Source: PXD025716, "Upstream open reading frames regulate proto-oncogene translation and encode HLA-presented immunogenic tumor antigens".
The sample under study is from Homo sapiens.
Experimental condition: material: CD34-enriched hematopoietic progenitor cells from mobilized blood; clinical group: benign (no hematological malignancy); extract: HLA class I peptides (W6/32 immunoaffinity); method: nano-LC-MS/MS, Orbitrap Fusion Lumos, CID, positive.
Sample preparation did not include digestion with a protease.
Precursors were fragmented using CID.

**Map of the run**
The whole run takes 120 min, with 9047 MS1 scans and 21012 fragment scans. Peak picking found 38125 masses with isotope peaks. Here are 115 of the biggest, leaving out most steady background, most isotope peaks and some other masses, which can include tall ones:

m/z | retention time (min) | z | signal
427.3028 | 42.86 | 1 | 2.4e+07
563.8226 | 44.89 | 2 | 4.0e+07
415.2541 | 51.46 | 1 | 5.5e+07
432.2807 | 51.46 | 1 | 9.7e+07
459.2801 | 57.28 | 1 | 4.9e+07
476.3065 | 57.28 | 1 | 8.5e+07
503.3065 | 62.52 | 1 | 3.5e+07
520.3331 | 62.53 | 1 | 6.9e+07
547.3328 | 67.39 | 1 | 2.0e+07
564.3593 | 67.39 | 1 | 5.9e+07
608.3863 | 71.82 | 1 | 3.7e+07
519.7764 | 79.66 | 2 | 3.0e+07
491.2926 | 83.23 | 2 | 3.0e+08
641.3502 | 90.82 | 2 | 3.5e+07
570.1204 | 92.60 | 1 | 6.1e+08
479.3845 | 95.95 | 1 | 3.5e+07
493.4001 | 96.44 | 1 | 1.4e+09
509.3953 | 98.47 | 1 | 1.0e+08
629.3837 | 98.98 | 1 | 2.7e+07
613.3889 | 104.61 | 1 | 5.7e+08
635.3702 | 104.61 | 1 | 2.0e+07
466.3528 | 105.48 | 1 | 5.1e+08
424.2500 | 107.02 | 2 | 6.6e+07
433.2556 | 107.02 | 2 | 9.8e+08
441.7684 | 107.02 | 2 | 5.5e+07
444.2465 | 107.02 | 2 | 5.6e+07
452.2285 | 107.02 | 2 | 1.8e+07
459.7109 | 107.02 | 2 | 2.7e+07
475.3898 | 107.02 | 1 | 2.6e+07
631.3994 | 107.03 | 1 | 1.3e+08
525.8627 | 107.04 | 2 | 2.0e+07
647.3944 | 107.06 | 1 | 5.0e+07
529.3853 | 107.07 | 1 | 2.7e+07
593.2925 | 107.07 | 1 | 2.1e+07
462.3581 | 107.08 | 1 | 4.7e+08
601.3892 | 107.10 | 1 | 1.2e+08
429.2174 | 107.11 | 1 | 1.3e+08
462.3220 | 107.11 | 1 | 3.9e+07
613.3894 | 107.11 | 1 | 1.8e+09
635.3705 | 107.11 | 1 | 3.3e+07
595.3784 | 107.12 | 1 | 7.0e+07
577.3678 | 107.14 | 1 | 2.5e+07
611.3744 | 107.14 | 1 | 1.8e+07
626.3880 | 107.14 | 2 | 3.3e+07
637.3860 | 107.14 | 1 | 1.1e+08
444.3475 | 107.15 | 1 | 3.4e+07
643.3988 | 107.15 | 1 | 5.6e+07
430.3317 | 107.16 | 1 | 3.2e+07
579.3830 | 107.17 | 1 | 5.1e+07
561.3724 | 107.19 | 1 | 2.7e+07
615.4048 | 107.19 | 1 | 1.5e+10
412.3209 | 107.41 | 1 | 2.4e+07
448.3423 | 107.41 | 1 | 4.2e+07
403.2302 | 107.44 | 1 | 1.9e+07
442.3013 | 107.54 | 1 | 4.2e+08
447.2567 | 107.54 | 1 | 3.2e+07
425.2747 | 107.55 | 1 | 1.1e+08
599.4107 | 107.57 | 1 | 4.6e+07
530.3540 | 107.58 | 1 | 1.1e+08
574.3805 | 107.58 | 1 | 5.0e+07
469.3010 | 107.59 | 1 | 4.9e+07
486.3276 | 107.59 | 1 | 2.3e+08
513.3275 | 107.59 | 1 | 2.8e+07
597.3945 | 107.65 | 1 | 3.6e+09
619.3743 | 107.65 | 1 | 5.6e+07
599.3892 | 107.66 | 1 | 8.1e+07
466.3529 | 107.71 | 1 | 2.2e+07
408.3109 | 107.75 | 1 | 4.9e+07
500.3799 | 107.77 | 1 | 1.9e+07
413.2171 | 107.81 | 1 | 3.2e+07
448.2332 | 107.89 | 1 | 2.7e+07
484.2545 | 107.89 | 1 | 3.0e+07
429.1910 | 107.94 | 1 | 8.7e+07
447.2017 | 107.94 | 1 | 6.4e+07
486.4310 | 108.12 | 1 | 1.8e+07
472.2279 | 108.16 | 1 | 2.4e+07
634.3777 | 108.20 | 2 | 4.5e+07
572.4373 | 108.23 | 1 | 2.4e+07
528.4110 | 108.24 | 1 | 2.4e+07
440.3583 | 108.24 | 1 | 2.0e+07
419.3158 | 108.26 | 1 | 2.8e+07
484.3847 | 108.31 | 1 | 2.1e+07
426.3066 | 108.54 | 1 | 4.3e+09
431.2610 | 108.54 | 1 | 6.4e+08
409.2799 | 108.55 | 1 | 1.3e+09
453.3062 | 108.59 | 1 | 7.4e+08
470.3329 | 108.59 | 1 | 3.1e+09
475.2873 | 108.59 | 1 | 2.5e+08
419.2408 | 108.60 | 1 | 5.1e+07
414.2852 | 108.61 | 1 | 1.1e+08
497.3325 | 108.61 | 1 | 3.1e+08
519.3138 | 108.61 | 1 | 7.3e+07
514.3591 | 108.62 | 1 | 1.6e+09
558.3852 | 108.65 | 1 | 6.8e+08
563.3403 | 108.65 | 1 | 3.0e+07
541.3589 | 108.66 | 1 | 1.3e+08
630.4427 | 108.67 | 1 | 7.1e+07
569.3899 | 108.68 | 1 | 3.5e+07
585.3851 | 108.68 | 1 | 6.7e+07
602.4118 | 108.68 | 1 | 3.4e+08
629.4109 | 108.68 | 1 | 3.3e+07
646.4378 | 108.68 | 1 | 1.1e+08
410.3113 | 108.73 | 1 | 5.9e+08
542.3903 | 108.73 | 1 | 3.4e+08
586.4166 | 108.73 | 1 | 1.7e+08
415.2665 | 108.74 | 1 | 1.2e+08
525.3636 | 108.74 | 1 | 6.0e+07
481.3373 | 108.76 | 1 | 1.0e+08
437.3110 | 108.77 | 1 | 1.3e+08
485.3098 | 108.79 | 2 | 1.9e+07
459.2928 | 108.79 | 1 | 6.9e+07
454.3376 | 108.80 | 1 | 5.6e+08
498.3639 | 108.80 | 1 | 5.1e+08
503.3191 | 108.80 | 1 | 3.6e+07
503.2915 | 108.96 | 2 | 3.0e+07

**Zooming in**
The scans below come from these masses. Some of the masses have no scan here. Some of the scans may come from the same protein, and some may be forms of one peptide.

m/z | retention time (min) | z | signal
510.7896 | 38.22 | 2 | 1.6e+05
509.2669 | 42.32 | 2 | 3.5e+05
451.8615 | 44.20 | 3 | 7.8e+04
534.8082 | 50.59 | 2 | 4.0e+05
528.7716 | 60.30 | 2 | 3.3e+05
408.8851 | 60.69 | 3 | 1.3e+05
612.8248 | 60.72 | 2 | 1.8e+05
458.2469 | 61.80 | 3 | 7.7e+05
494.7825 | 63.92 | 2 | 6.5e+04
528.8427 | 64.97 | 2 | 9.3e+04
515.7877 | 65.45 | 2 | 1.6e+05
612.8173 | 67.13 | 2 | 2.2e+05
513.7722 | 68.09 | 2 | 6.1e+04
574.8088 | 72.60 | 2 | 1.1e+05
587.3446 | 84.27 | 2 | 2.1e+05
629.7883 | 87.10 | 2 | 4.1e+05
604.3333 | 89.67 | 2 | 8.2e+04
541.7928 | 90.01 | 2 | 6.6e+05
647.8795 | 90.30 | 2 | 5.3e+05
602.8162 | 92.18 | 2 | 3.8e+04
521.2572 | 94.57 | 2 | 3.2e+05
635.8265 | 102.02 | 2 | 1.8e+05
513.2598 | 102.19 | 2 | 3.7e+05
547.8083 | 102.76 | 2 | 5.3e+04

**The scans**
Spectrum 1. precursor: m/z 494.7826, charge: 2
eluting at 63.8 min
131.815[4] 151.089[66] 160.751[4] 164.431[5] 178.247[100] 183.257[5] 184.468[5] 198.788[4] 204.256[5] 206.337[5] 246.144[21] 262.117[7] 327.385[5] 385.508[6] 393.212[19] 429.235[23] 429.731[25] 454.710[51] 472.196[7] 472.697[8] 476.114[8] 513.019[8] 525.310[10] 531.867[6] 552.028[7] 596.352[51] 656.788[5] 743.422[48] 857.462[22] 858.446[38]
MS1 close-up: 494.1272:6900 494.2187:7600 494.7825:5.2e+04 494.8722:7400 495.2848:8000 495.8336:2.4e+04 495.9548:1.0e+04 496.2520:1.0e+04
Assigned peaks: {"y2": 246.14, "y3": 393.21, "b5": 525.31, "b6": 596.35, "b7": 743.42, "b8": 857.46, "b8++": 429.24}
ID: RASPLAFNI, probability 0.85
Source protein: Meiosis regulator and mRNA stability factor 1 (MARF1, Q9Y4F3)

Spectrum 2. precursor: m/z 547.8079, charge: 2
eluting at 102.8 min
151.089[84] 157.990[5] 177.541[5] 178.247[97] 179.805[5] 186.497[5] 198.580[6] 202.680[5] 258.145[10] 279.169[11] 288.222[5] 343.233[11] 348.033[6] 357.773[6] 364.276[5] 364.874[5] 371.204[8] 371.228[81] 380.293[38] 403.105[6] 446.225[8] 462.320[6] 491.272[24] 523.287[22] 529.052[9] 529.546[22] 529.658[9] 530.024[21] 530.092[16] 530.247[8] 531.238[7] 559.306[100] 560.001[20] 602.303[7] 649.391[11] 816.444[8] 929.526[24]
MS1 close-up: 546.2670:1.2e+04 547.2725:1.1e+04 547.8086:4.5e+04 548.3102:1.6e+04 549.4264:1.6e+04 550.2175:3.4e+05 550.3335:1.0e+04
Assigned peaks: {"y2": 279.17, "y6": 649.39, "b5": 446.23, "b6": 559.31, "b9": 816.44, "b10": 929.53, "int(ISG)": 258.15, "int(LISG)": 371.23}
ID: GTSSLISGLIF, probability 0.90
Source protein: Suppressor of tumorigenicity 7 protein-like (ST7L, Q8TDW4)

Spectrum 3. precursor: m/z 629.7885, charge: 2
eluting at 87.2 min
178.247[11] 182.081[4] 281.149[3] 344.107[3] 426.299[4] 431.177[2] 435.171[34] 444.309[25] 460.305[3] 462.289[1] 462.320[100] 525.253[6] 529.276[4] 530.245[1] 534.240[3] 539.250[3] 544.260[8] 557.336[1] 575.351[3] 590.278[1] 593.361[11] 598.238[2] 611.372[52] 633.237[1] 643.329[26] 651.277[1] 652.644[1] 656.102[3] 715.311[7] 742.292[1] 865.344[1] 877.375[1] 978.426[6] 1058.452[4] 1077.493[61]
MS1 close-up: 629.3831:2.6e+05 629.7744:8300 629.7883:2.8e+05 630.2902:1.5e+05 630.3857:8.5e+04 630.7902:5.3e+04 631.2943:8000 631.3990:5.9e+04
Assigned peaks: {"y1": 182.08, "y2": 281.15, "y6": 715.31, "b4": 431.18, "b5": 544.26, "b9": 978.43, "b10": 1077.49, "int(AM[Oxidation]LC)": 435.17}
ID: TAEEIAM[Oxidation]LCVY, probability 0.90
Source protein: Dehydrogenase/reductase SDR family member 6 (BDH2, Q9BUT1)

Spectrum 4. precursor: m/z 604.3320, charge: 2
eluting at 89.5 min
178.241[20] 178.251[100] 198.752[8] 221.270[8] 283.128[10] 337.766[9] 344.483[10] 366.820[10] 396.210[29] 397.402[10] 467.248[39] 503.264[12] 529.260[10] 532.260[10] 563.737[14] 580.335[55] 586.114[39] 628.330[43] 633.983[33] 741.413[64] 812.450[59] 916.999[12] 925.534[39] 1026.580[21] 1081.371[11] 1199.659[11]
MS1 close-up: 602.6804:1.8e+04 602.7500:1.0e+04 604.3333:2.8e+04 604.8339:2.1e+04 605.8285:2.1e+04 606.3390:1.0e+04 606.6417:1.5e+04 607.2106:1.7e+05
Assigned peaks: {"y2": 283.13, "y3": 396.21, "y4": 467.25, "y5": 580.34, "b5": 529.26, "b6": 628.33, "b7": 741.41, "b8": 812.45, "b9": 925.53, "b10": 1026.58}
ID: ATDIQVLALTY, probability 0.99
Source protein: RNA-binding protein NOB1 (NOB1, Q9ULX3)

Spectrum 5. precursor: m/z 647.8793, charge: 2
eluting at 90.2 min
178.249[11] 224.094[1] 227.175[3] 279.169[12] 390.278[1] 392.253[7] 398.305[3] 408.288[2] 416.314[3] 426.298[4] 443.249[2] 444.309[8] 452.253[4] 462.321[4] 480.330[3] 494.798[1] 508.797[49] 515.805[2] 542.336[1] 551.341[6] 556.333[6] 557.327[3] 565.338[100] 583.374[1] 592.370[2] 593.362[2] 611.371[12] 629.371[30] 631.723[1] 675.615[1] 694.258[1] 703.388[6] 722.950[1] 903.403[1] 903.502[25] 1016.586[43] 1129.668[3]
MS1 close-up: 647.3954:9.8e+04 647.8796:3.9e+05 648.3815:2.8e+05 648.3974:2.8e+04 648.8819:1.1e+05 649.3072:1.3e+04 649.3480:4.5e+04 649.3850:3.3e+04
Assigned peaks: {"y2": 279.17, "y3": 392.25, "y5": 592.37, "b6": 703.39, "b8": 903.50, "b8++": 452.25, "b9": 1016.59, "b9++": 508.80, "b10": 1129.67, "b10++": 565.34, "b8-H2O++": 443.25, "b10-H2O++": 556.33, "int(II)": 227.18}
ID: RVFSNVSIILF, probability 0.90
Source protein: Guanine nucleotide-binding protein subunit alpha-13 (GNA13, Q14344)

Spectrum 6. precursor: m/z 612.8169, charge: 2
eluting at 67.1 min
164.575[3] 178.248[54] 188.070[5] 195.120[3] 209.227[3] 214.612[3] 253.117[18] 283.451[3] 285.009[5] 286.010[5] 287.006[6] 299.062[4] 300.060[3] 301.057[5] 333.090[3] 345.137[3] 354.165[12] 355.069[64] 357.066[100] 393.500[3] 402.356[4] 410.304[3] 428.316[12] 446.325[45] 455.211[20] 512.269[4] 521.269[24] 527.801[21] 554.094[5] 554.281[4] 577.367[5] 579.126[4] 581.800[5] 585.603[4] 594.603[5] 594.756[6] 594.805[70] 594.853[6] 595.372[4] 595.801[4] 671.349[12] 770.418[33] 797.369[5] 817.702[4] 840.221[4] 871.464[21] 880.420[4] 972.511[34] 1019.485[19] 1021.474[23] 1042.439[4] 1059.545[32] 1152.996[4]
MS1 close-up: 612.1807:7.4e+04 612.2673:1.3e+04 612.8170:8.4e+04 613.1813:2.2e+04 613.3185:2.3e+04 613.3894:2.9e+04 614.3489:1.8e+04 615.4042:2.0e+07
Assigned peaks: {"y2": 253.12, "y3": 354.17, "y4": 455.21, "y5": 554.28, "y7": 797.37, "b5": 671.35, "b6": 770.42, "b7": 871.46, "b8": 972.51, "b9": 1059.55, "b9-H2O++": 521.27}
ID: KLWNEVTTSF, probability 0.99
Source protein: DEP domain-containing protein 1A (DEPDC1, Q5TB30)

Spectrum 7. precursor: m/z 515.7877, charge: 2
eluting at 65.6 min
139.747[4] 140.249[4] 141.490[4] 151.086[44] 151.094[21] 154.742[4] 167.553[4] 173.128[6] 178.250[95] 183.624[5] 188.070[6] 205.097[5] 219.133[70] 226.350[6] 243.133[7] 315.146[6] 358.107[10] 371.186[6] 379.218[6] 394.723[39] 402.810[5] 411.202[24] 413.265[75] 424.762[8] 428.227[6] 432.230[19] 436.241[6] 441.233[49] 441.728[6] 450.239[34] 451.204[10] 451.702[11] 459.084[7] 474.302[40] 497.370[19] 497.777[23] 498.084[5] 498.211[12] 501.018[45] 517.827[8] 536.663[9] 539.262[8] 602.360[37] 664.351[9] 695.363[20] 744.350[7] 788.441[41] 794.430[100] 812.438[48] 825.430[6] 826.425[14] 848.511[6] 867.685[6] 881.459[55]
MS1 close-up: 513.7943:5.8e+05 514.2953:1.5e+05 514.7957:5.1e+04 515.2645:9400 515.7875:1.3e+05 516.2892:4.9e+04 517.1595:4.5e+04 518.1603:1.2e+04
Assigned peaks: {"y2": 219.13, "y4": 474.30, "y5": 602.36, "y6": 788.44, "y6++": 394.72, "b2": 243.13, "b6": 812.44, "b7++": 450.24, "b3-H2O": 411.20, "b4-H2O": 539.26, "b5-H2O": 695.36, "b6-H2O": 794.43, "b7-H2O": 881.46, "b7-H2O++": 441.23, "b7-NH3++": 441.73, "int(WQ)": 315.15, "int(LWQ)": 428.23}
ID: ELWQRVSL, probability 0.99
Source protein: Zinc finger SWIM domain-containing protein 8 (ZSWIM8, A7E2V4)

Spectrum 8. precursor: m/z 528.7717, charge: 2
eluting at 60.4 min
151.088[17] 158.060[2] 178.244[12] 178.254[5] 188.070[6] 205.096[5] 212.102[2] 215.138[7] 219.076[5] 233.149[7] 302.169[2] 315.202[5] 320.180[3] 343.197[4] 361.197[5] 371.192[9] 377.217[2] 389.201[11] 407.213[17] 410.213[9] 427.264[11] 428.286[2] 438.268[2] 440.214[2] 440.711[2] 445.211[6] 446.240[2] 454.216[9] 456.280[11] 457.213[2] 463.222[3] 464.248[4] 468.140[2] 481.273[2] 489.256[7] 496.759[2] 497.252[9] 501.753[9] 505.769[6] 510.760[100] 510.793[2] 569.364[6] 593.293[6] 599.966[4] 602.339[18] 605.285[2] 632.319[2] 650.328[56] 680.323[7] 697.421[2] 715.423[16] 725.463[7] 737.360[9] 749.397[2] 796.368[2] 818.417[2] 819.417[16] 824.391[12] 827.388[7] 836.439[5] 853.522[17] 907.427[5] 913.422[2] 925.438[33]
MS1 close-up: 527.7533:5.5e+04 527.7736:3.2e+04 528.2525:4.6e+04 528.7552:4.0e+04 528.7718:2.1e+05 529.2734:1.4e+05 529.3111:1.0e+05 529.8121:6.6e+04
Assigned peaks: {"y2": 233.15, "y3": 320.18, "y4": 407.21, "y5": 593.29, "y6": 680.32, "y7": 827.39, "b3": 377.22, "b4": 464.25, "b5": 650.33, "b6": 737.36, "b7": 824.39, "b8": 925.44, "b8++": 463.22, "y2-H2O": 215.14, "y3-H2O": 302.17, "y4-H2O": 389.20, "b4-H2O": 446.24, "b5-H2O": 632.32, "b8-H2O": 907.43, "b8-H2O++": 454.22}
ID: KTFSWSSTL, probability 0.99
Source protein: Zinc finger protein 3 (ZNF3, P17036)

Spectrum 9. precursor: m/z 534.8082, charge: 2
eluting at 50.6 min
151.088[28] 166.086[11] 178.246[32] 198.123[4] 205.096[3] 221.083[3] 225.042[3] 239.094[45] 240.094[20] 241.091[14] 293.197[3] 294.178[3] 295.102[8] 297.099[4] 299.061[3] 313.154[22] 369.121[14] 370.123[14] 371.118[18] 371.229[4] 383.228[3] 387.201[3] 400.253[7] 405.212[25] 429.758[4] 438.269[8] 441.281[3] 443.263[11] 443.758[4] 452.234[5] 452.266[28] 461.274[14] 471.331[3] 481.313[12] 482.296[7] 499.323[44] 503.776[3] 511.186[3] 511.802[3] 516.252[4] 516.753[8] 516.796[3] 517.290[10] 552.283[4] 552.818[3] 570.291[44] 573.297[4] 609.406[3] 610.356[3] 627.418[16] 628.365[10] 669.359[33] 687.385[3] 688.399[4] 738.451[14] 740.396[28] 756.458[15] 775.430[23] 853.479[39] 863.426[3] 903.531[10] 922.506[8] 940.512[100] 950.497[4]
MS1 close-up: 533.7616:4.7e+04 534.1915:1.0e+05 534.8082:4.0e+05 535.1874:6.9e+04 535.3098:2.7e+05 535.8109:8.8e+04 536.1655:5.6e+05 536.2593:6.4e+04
Assigned peaks: {"y1": 166.09, "y2": 313.15, "y4": 570.29, "y5": 669.36, "y6": 740.40, "y7": 853.48, "y8": 940.51, "b4": 400.25, "b5": 499.32, "b6": 627.42, "b7": 756.46, "b8": 903.53, "b8++": 452.27, "y4-H2O": 552.28, "y8-H2O": 922.51, "b2-H2O": 198.12, "b4-NH3": 383.23, "b5-H2O": 481.31, "b5-NH3": 482.30, "b6-H2O": 609.41, "b7-H2O": 738.45, "b8-H2O++": 443.26, "b8-NH3++": 443.76, "a5": 471.33, "int(SLAV)": 371.23, "int(KEF-H2O)": 387.20, "int(KEF)": 405.21}
ID: KSLAVKEFF, probability 0.99
Source protein: Protein arginine N-methyltransferase 2 (PRMT2, P55345)

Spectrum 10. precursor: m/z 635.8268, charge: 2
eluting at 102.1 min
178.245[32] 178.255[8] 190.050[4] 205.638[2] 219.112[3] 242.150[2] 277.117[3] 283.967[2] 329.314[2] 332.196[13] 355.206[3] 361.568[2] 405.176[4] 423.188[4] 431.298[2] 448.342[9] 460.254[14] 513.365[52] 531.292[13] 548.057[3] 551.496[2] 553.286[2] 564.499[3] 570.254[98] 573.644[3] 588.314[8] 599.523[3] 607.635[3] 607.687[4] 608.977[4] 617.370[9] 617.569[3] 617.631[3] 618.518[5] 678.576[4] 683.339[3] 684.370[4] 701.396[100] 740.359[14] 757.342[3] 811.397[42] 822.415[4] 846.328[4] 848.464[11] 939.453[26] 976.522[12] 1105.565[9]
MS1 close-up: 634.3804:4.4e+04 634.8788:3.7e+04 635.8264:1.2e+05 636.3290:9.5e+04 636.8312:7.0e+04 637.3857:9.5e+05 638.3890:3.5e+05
Assigned peaks: {"y3": 423.19, "y4": 570.25, "y5": 683.34, "y6": 740.36, "y7": 811.40, "y8": 939.45, "b2": 219.11, "b3": 332.20, "b4": 460.25, "b5": 531.29, "b6": 588.31, "b7": 701.40, "b8": 848.46, "b9": 976.52, "b10": 1105.57, "y2-H2O": 277.12, "y3-H2O": 405.18, "b7-NH3": 684.37, "int(IQ)": 242.15}
ID: AFIQAGIFQEF, probability 0.99
Source protein: Cell cycle checkpoint protein RAD1 (RAD1, O60671)

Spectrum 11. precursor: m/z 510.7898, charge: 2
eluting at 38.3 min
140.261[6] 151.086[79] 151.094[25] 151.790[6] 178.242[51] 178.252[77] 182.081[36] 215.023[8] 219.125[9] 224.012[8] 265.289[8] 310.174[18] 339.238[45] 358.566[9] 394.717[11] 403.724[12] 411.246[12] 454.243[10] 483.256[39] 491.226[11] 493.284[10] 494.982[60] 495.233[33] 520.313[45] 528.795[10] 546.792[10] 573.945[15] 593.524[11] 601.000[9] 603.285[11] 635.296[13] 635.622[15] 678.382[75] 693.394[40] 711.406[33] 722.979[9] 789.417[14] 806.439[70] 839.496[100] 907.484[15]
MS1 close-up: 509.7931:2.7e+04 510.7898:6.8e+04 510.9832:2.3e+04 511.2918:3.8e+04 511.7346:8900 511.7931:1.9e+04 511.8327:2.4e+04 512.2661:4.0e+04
Assigned peaks: {"y1": 182.08, "y2": 310.17, "y4": 520.31, "y6": 678.38, "y7": 806.44, "y7++": 403.72, "y8": 907.48, "y8++": 454.24, "b7": 711.41, "b8": 839.50, "y7-NH3": 789.42, "y7-H2O++": 394.72, "b5-H2O": 483.26, "b7-H2O": 693.39, "b8-H2O++": 411.25, "int(PLK)": 339.24}
ID: ITQGTPLKY, probability 0.99
Source protein: Nuclear receptor corepressor 2 (NCOR2, Q9Y618)

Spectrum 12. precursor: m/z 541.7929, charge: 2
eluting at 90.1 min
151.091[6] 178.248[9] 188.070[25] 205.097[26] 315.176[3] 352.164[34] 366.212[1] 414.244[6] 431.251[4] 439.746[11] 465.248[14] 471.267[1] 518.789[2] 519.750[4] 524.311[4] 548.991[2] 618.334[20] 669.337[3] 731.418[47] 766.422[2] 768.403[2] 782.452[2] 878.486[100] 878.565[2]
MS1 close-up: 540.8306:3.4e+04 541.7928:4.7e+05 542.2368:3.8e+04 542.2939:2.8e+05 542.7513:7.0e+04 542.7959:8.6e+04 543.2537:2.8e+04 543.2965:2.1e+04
Assigned peaks: {"y1": 205.10, "y2": 352.16, "y3": 465.25, "y5": 669.34, "y6": 768.40, "b3": 315.18, "b4": 414.24, "b5": 471.27, "b6": 618.33, "b7": 731.42, "b7++": 366.21, "b8": 878.49, "b8++": 439.75}
ID: RSAVGFLFW, probability 0.99
Source protein: Gamma-secretase subunit PEN-2 (PSENEN, Q9NZ42)

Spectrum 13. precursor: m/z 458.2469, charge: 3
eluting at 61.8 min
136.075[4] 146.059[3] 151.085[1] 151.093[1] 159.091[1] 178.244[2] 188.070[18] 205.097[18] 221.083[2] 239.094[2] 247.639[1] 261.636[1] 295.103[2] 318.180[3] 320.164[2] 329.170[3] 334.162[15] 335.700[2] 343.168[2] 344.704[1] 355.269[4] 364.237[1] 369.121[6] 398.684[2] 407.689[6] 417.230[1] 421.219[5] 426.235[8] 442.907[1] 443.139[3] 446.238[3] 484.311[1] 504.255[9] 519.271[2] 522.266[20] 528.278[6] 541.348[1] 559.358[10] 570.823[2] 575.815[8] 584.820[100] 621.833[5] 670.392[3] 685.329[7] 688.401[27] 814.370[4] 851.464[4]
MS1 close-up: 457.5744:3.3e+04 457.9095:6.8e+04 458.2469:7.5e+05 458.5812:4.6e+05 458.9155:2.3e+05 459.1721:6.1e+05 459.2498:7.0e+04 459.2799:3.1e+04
Assigned peaks: {"y1": 205.10, "y2": 318.18, "y4": 559.36, "y5": 688.40, "y5++": 344.70, "y6": 851.46, "y6++": 426.24, "b3": 421.22, "b4": 522.27, "b4++": 261.64, "b5": 685.33, "b5++": 343.17, "b6": 814.37, "b6++": 407.69, "b8++": 528.28, "b9++": 584.82, "y4-H2O": 541.35, "y5-H2O": 670.39, "y5-H2O++": 335.70, "y6-H2O++": 417.23, "b4-H2O": 504.26, "b5-H2O++": 334.16, "b6-H2O++": 398.68, "b8-H2O++": 519.27, "b9-H2O++": 575.82, "int(KLL)": 355.27, "int(EKLL)": 484.31, "immonium Y": 136.08, "immonium W": 159.09}
ID: RTYTYEKLLW, probability 0.99
Source protein: Catenin beta-1 (CTNNB1, P35222)

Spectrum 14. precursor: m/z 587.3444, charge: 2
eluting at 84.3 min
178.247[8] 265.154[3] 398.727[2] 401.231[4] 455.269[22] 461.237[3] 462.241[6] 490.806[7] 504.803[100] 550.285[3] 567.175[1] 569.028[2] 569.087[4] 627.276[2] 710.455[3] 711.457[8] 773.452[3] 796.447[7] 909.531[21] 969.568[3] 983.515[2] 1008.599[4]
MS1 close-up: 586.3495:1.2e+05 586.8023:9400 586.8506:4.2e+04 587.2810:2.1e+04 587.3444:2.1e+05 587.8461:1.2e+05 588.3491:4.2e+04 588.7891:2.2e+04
Assigned peaks: {"y2": 265.15, "y8": 773.45, "b3": 401.23, "b8": 796.45, "b8++": 398.73, "b9": 909.53, "b9++": 455.27, "b10": 1008.60, "b10++": 504.80}
ID: RMLPAGGILVF, probability 0.90
Source protein: Probable ATP-dependent RNA helicase DHX37 (DHX37, Q8IY37)

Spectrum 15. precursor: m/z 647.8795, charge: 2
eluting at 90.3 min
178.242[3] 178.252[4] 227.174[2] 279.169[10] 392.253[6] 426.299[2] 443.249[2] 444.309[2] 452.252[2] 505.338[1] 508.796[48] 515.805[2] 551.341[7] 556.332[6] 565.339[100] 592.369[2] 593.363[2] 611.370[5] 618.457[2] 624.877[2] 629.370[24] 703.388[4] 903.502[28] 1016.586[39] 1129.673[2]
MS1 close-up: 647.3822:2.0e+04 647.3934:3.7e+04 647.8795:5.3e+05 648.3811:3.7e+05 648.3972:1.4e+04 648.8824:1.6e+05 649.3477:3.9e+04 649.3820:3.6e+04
Same precursor as scan 5 and at about the same time. Shared peaks include that scan's b8++, b9, b9++, b10, b10++, y2, y3 and y5.
Assigned peaks: {"y2": 279.17, "y3": 392.25, "y4": 505.34, "y5": 592.37, "b6": 703.39, "b8": 903.50, "b8++": 452.25, "b9": 1016.59, "b9++": 508.80, "b10": 1129.67, "b10++": 565.34, "b8-H2O++": 443.25, "b10-H2O++": 556.33, "int(II)": 227.17}
ID: RVFSNVSIILF, probability 0.90
Source protein: Guanine nucleotide-binding protein subunit alpha-13 (GNA13, Q14344)

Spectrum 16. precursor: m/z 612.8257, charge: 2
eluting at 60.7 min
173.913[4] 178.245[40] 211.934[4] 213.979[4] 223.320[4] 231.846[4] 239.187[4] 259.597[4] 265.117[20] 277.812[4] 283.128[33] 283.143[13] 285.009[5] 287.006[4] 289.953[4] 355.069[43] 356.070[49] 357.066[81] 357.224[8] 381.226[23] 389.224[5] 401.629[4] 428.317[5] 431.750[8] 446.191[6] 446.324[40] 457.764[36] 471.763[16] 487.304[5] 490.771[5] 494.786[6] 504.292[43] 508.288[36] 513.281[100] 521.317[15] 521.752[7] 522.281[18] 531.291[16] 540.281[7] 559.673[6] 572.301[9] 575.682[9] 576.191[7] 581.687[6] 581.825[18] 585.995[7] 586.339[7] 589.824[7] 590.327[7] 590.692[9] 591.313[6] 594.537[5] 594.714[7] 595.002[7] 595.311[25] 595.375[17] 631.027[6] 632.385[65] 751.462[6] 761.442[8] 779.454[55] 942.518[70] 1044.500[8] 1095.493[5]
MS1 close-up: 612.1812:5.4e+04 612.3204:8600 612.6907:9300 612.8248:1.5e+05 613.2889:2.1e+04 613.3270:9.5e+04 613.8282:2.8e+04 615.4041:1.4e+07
Assigned peaks: {"y2": 283.13, "y3": 446.19, "b3": 357.22, "b4": 504.29, "b5": 632.39, "b6": 779.45, "b7": 942.52, "b7++": 471.76, "b8++": 522.28, "y2-H2O": 265.12, "b6-H2O": 761.44, "b6-H2O++": 381.23, "b8-H2O++": 513.28, "a6": 751.46, "int(KFYT)": 540.28}
ID: RSLFKFYTY, probability 0.99
Source protein: E3 ubiquitin-protein ligase RNF139 (RNF139, Q8WU17)

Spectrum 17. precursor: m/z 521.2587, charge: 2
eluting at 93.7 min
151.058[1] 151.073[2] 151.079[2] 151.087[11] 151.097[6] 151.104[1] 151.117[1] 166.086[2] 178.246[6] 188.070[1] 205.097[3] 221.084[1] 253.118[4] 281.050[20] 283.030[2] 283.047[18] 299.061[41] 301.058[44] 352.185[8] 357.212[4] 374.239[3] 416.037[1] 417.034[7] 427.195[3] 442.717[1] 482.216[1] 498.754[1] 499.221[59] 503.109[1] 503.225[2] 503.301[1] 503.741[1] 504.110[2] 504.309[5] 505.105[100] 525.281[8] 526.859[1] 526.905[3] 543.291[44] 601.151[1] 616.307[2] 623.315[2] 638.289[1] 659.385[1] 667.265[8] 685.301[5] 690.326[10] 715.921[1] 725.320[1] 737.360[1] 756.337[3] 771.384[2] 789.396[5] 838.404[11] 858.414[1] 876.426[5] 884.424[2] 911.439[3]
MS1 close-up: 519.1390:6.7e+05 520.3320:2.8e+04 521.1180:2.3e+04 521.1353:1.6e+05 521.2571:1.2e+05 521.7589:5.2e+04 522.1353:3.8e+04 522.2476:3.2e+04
Assigned peaks: {"y1": 166.09, "y2": 253.12, "y3": 352.19, "y4": 499.22, "y5": 685.30, "y6": 756.34, "b4": 357.21, "b5": 543.29, "b6": 690.33, "b7": 789.40, "b8": 876.43, "b5-H2O": 525.28, "b7-H2O": 771.38, "b8-H2O": 858.41}
ID: ATIAWM[Oxidation]VSF, probability 0.99
Source protein: Glioma pathogenesis-related protein 1 (GLIPR1, P48060)

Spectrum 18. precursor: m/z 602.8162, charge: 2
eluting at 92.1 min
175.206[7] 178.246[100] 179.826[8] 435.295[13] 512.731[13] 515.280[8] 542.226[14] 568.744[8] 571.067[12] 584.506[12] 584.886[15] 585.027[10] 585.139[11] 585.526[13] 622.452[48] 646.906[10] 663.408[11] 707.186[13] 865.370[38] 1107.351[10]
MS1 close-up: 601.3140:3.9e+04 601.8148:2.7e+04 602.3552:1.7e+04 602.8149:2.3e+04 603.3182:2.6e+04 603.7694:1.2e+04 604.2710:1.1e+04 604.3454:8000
Assigned peaks: {"y4": 542.23, "y7": 865.37, "b6": 663.41}
ID: LILPPEYSSW, probability 0.60
Source protein: Arrestin domain-containing protein 1 (ARRDC1, Q8N5I2), if the peptide is right

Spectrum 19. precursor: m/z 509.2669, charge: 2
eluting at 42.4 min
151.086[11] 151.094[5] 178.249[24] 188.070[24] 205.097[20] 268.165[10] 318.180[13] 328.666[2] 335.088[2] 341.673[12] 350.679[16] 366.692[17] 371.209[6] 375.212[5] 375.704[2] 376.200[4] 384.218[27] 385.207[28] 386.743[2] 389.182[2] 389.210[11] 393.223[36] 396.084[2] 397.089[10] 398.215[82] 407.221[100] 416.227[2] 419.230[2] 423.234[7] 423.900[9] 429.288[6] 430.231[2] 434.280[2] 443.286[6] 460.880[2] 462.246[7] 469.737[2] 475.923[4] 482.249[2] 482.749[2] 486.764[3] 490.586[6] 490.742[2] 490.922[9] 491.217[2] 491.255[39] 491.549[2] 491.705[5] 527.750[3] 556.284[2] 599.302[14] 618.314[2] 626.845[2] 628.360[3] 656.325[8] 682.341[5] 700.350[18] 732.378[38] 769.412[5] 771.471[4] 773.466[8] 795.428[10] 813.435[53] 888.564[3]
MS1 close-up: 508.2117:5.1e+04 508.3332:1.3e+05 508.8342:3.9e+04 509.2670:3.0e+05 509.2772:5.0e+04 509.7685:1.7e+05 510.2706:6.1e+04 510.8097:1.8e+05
Assigned peaks: {"y1": 205.10, "y2": 318.18, "y3": 419.23, "y4": 556.28, "y6++": 430.23, "b4": 462.25, "b5": 599.30, "b6": 700.35, "b6++": 350.68, "b7": 813.44, "b7++": 407.22, "b6-H2O": 682.34, "b6-H2O++": 341.67, "b7-H2O": 795.43, "b7-H2O++": 398.22}
ID: GTFRHTLW, probability 0.99
Source protein: E3 ubiquitin-protein ligase RNF213 (RNF213, Q63HN8)

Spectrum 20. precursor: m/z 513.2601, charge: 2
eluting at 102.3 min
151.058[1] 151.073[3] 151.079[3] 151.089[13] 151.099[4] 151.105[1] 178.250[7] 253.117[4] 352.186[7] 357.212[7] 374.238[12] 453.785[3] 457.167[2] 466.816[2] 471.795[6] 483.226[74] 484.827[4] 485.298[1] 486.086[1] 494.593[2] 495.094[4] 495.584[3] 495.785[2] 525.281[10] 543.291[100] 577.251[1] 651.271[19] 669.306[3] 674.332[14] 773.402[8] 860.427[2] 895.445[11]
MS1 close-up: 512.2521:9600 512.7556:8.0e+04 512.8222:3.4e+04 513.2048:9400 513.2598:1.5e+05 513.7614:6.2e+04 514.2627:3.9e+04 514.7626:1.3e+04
Against scan 17, the neutral mass is about 16.00 Da lighter. Shared peaks include scan 17's b4, b5, y2 and y3. Shifted by that mass: that scan's b6 to 674.33, b7 to 773.40, b8 to 860.43, y4 to 483.23, y5 to 669.31.
Assigned peaks: {"y2": 253.12, "y3": 352.19, "y4": 483.23, "y5": 669.31, "b4": 357.21, "b5": 543.29, "b6": 674.33, "b7": 773.40, "b8": 860.43, "b5-H2O": 525.28}
ID: ATIAWMVSF, probability 0.99
Source protein: Glioma pathogenesis-related protein 1 (GLIPR1, P48060)

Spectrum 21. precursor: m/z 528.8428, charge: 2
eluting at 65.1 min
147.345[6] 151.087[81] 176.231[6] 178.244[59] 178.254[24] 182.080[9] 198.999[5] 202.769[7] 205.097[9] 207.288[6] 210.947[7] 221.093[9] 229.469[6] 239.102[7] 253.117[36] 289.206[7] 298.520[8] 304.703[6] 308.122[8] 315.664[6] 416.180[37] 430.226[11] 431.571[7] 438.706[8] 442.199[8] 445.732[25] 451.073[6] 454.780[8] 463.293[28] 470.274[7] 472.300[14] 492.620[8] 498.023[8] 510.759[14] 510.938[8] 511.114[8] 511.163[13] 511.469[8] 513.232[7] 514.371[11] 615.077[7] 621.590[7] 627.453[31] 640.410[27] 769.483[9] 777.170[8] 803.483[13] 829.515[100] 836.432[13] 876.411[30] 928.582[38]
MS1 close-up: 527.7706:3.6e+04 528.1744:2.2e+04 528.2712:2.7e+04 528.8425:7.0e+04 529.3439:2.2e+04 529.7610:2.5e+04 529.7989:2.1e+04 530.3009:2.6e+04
Assigned peaks: {"y4": 514.37, "y5": 627.45, "y7": 829.52, "y8": 928.58, "b4": 430.23, "b7": 769.48, "b8++": 463.29, "b8-NH3++": 454.78}
ID: KVSDILLRL, probability 0.99
Source protein: E3 ubiquitin-protein ligase DZIP3 (DZIP3, Q86Y13)

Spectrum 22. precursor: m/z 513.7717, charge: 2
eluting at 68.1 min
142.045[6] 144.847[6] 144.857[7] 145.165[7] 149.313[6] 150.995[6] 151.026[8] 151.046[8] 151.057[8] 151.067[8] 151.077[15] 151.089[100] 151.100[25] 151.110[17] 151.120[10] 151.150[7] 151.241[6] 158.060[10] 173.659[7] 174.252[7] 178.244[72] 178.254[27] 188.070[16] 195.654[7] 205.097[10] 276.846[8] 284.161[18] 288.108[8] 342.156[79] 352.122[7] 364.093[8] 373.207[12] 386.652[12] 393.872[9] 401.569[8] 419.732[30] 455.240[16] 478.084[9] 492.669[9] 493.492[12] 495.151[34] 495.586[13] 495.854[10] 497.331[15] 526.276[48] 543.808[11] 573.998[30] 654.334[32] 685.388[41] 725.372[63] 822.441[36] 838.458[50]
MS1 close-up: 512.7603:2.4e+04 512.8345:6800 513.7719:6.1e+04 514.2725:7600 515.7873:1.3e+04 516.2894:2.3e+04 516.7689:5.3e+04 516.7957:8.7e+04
Assigned peaks: {"y1": 205.10, "y2": 342.16, "y3": 455.24, "y4": 526.28, "y5": 654.33, "y6": 725.37, "y7": 838.46, "y7++": 419.73, "b4": 373.21, "b7": 685.39, "b8": 822.44, "b3-H2O": 284.16}
ID: STLAQALHW, probability 0.99
Source protein: Lipase maturation factor 2 (LMF2, Q9BU23)

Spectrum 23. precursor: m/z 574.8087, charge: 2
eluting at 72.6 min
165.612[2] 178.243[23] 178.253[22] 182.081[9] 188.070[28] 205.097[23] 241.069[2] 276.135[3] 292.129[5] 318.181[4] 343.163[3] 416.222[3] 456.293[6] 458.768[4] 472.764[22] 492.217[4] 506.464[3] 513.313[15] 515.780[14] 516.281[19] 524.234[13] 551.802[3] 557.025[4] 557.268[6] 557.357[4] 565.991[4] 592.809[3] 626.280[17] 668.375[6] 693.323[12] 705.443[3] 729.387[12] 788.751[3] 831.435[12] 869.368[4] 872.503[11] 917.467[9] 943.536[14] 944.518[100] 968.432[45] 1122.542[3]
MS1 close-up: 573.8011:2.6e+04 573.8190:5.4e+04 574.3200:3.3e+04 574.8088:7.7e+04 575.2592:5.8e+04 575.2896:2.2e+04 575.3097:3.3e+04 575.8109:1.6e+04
Assigned peaks: {"y1": 205.10, "y2": 318.18, "y5": 693.32, "b4": 456.29, "b6": 668.38, "b7": 831.44, "b7++": 416.22, "b8": 944.52, "b8++": 472.76}
ID: VSRIPDYLW, probability 0.98
Source protein: Lanosterol synthase (LSS, P48449)
Likely interfering peptide: FSDLYNEVY/2 at m/z 575.26, with y1 182.08, y4 524.23, b5 626.28, b7 869.37, b8 968.43

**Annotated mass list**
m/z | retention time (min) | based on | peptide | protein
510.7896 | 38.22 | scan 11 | ITQGTPLKY | NCOR2
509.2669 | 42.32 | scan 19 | GTFRHTLW | RNF213
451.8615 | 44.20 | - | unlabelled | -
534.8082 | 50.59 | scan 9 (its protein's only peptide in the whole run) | KSLAVKEFF | PRMT2 (rests on one peptide)
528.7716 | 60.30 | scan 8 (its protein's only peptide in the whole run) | KTFSWSSTL | ZNF3 (rests on one peptide)
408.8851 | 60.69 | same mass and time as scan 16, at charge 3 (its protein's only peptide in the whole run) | RSLFKFYTY | RNF139 (rests on one peptide)
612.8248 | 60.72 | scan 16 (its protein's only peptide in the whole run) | RSLFKFYTY | RNF139 (rests on one peptide)
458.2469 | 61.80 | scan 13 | RTYTYEKLLW | CTNNB1
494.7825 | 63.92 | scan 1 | RASPLAFNI | MARF1
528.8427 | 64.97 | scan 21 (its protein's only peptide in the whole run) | KVSDILLRL | DZIP3 (rests on one peptide)
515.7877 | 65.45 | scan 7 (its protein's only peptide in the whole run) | ELWQRVSL | ZSWIM8 (rests on one peptide)
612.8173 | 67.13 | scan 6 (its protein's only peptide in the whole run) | KLWNEVTTSF | DEPDC1 (rests on one peptide)
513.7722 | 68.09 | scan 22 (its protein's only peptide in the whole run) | STLAQALHW | LMF2 (rests on one peptide)
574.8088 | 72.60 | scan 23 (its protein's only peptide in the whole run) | VSRIPDYLW | LSS (rests on one peptide)
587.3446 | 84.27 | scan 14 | RMLPAGGILVF | DHX37
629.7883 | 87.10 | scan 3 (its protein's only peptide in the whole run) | TAEEIAM[Oxidation]LCVY | BDH2 (rests on one peptide)
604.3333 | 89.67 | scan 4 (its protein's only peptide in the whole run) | ATDIQVLALTY | NOB1 (rests on one peptide)
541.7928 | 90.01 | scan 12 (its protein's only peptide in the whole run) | RSAVGFLFW | PSENEN (rests on one peptide)
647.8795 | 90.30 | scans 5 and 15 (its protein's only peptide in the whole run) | RVFSNVSIILF | GNA13 (rests on one peptide)
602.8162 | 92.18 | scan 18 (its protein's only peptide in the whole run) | LILPPEYSSW (uncertain) | ARRDC1, if the peptide is right (rests on one peptide)
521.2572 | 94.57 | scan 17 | ATIAWM[Oxidation]VSF | GLIPR1
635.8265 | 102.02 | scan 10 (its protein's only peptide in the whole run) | AFIQAGIFQEF | RAD1 (rests on one peptide)
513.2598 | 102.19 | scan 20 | ATIAWMVSF | GLIPR1
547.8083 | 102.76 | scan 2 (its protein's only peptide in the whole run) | GTSSLISGLIF | ST7L (rests on one peptide)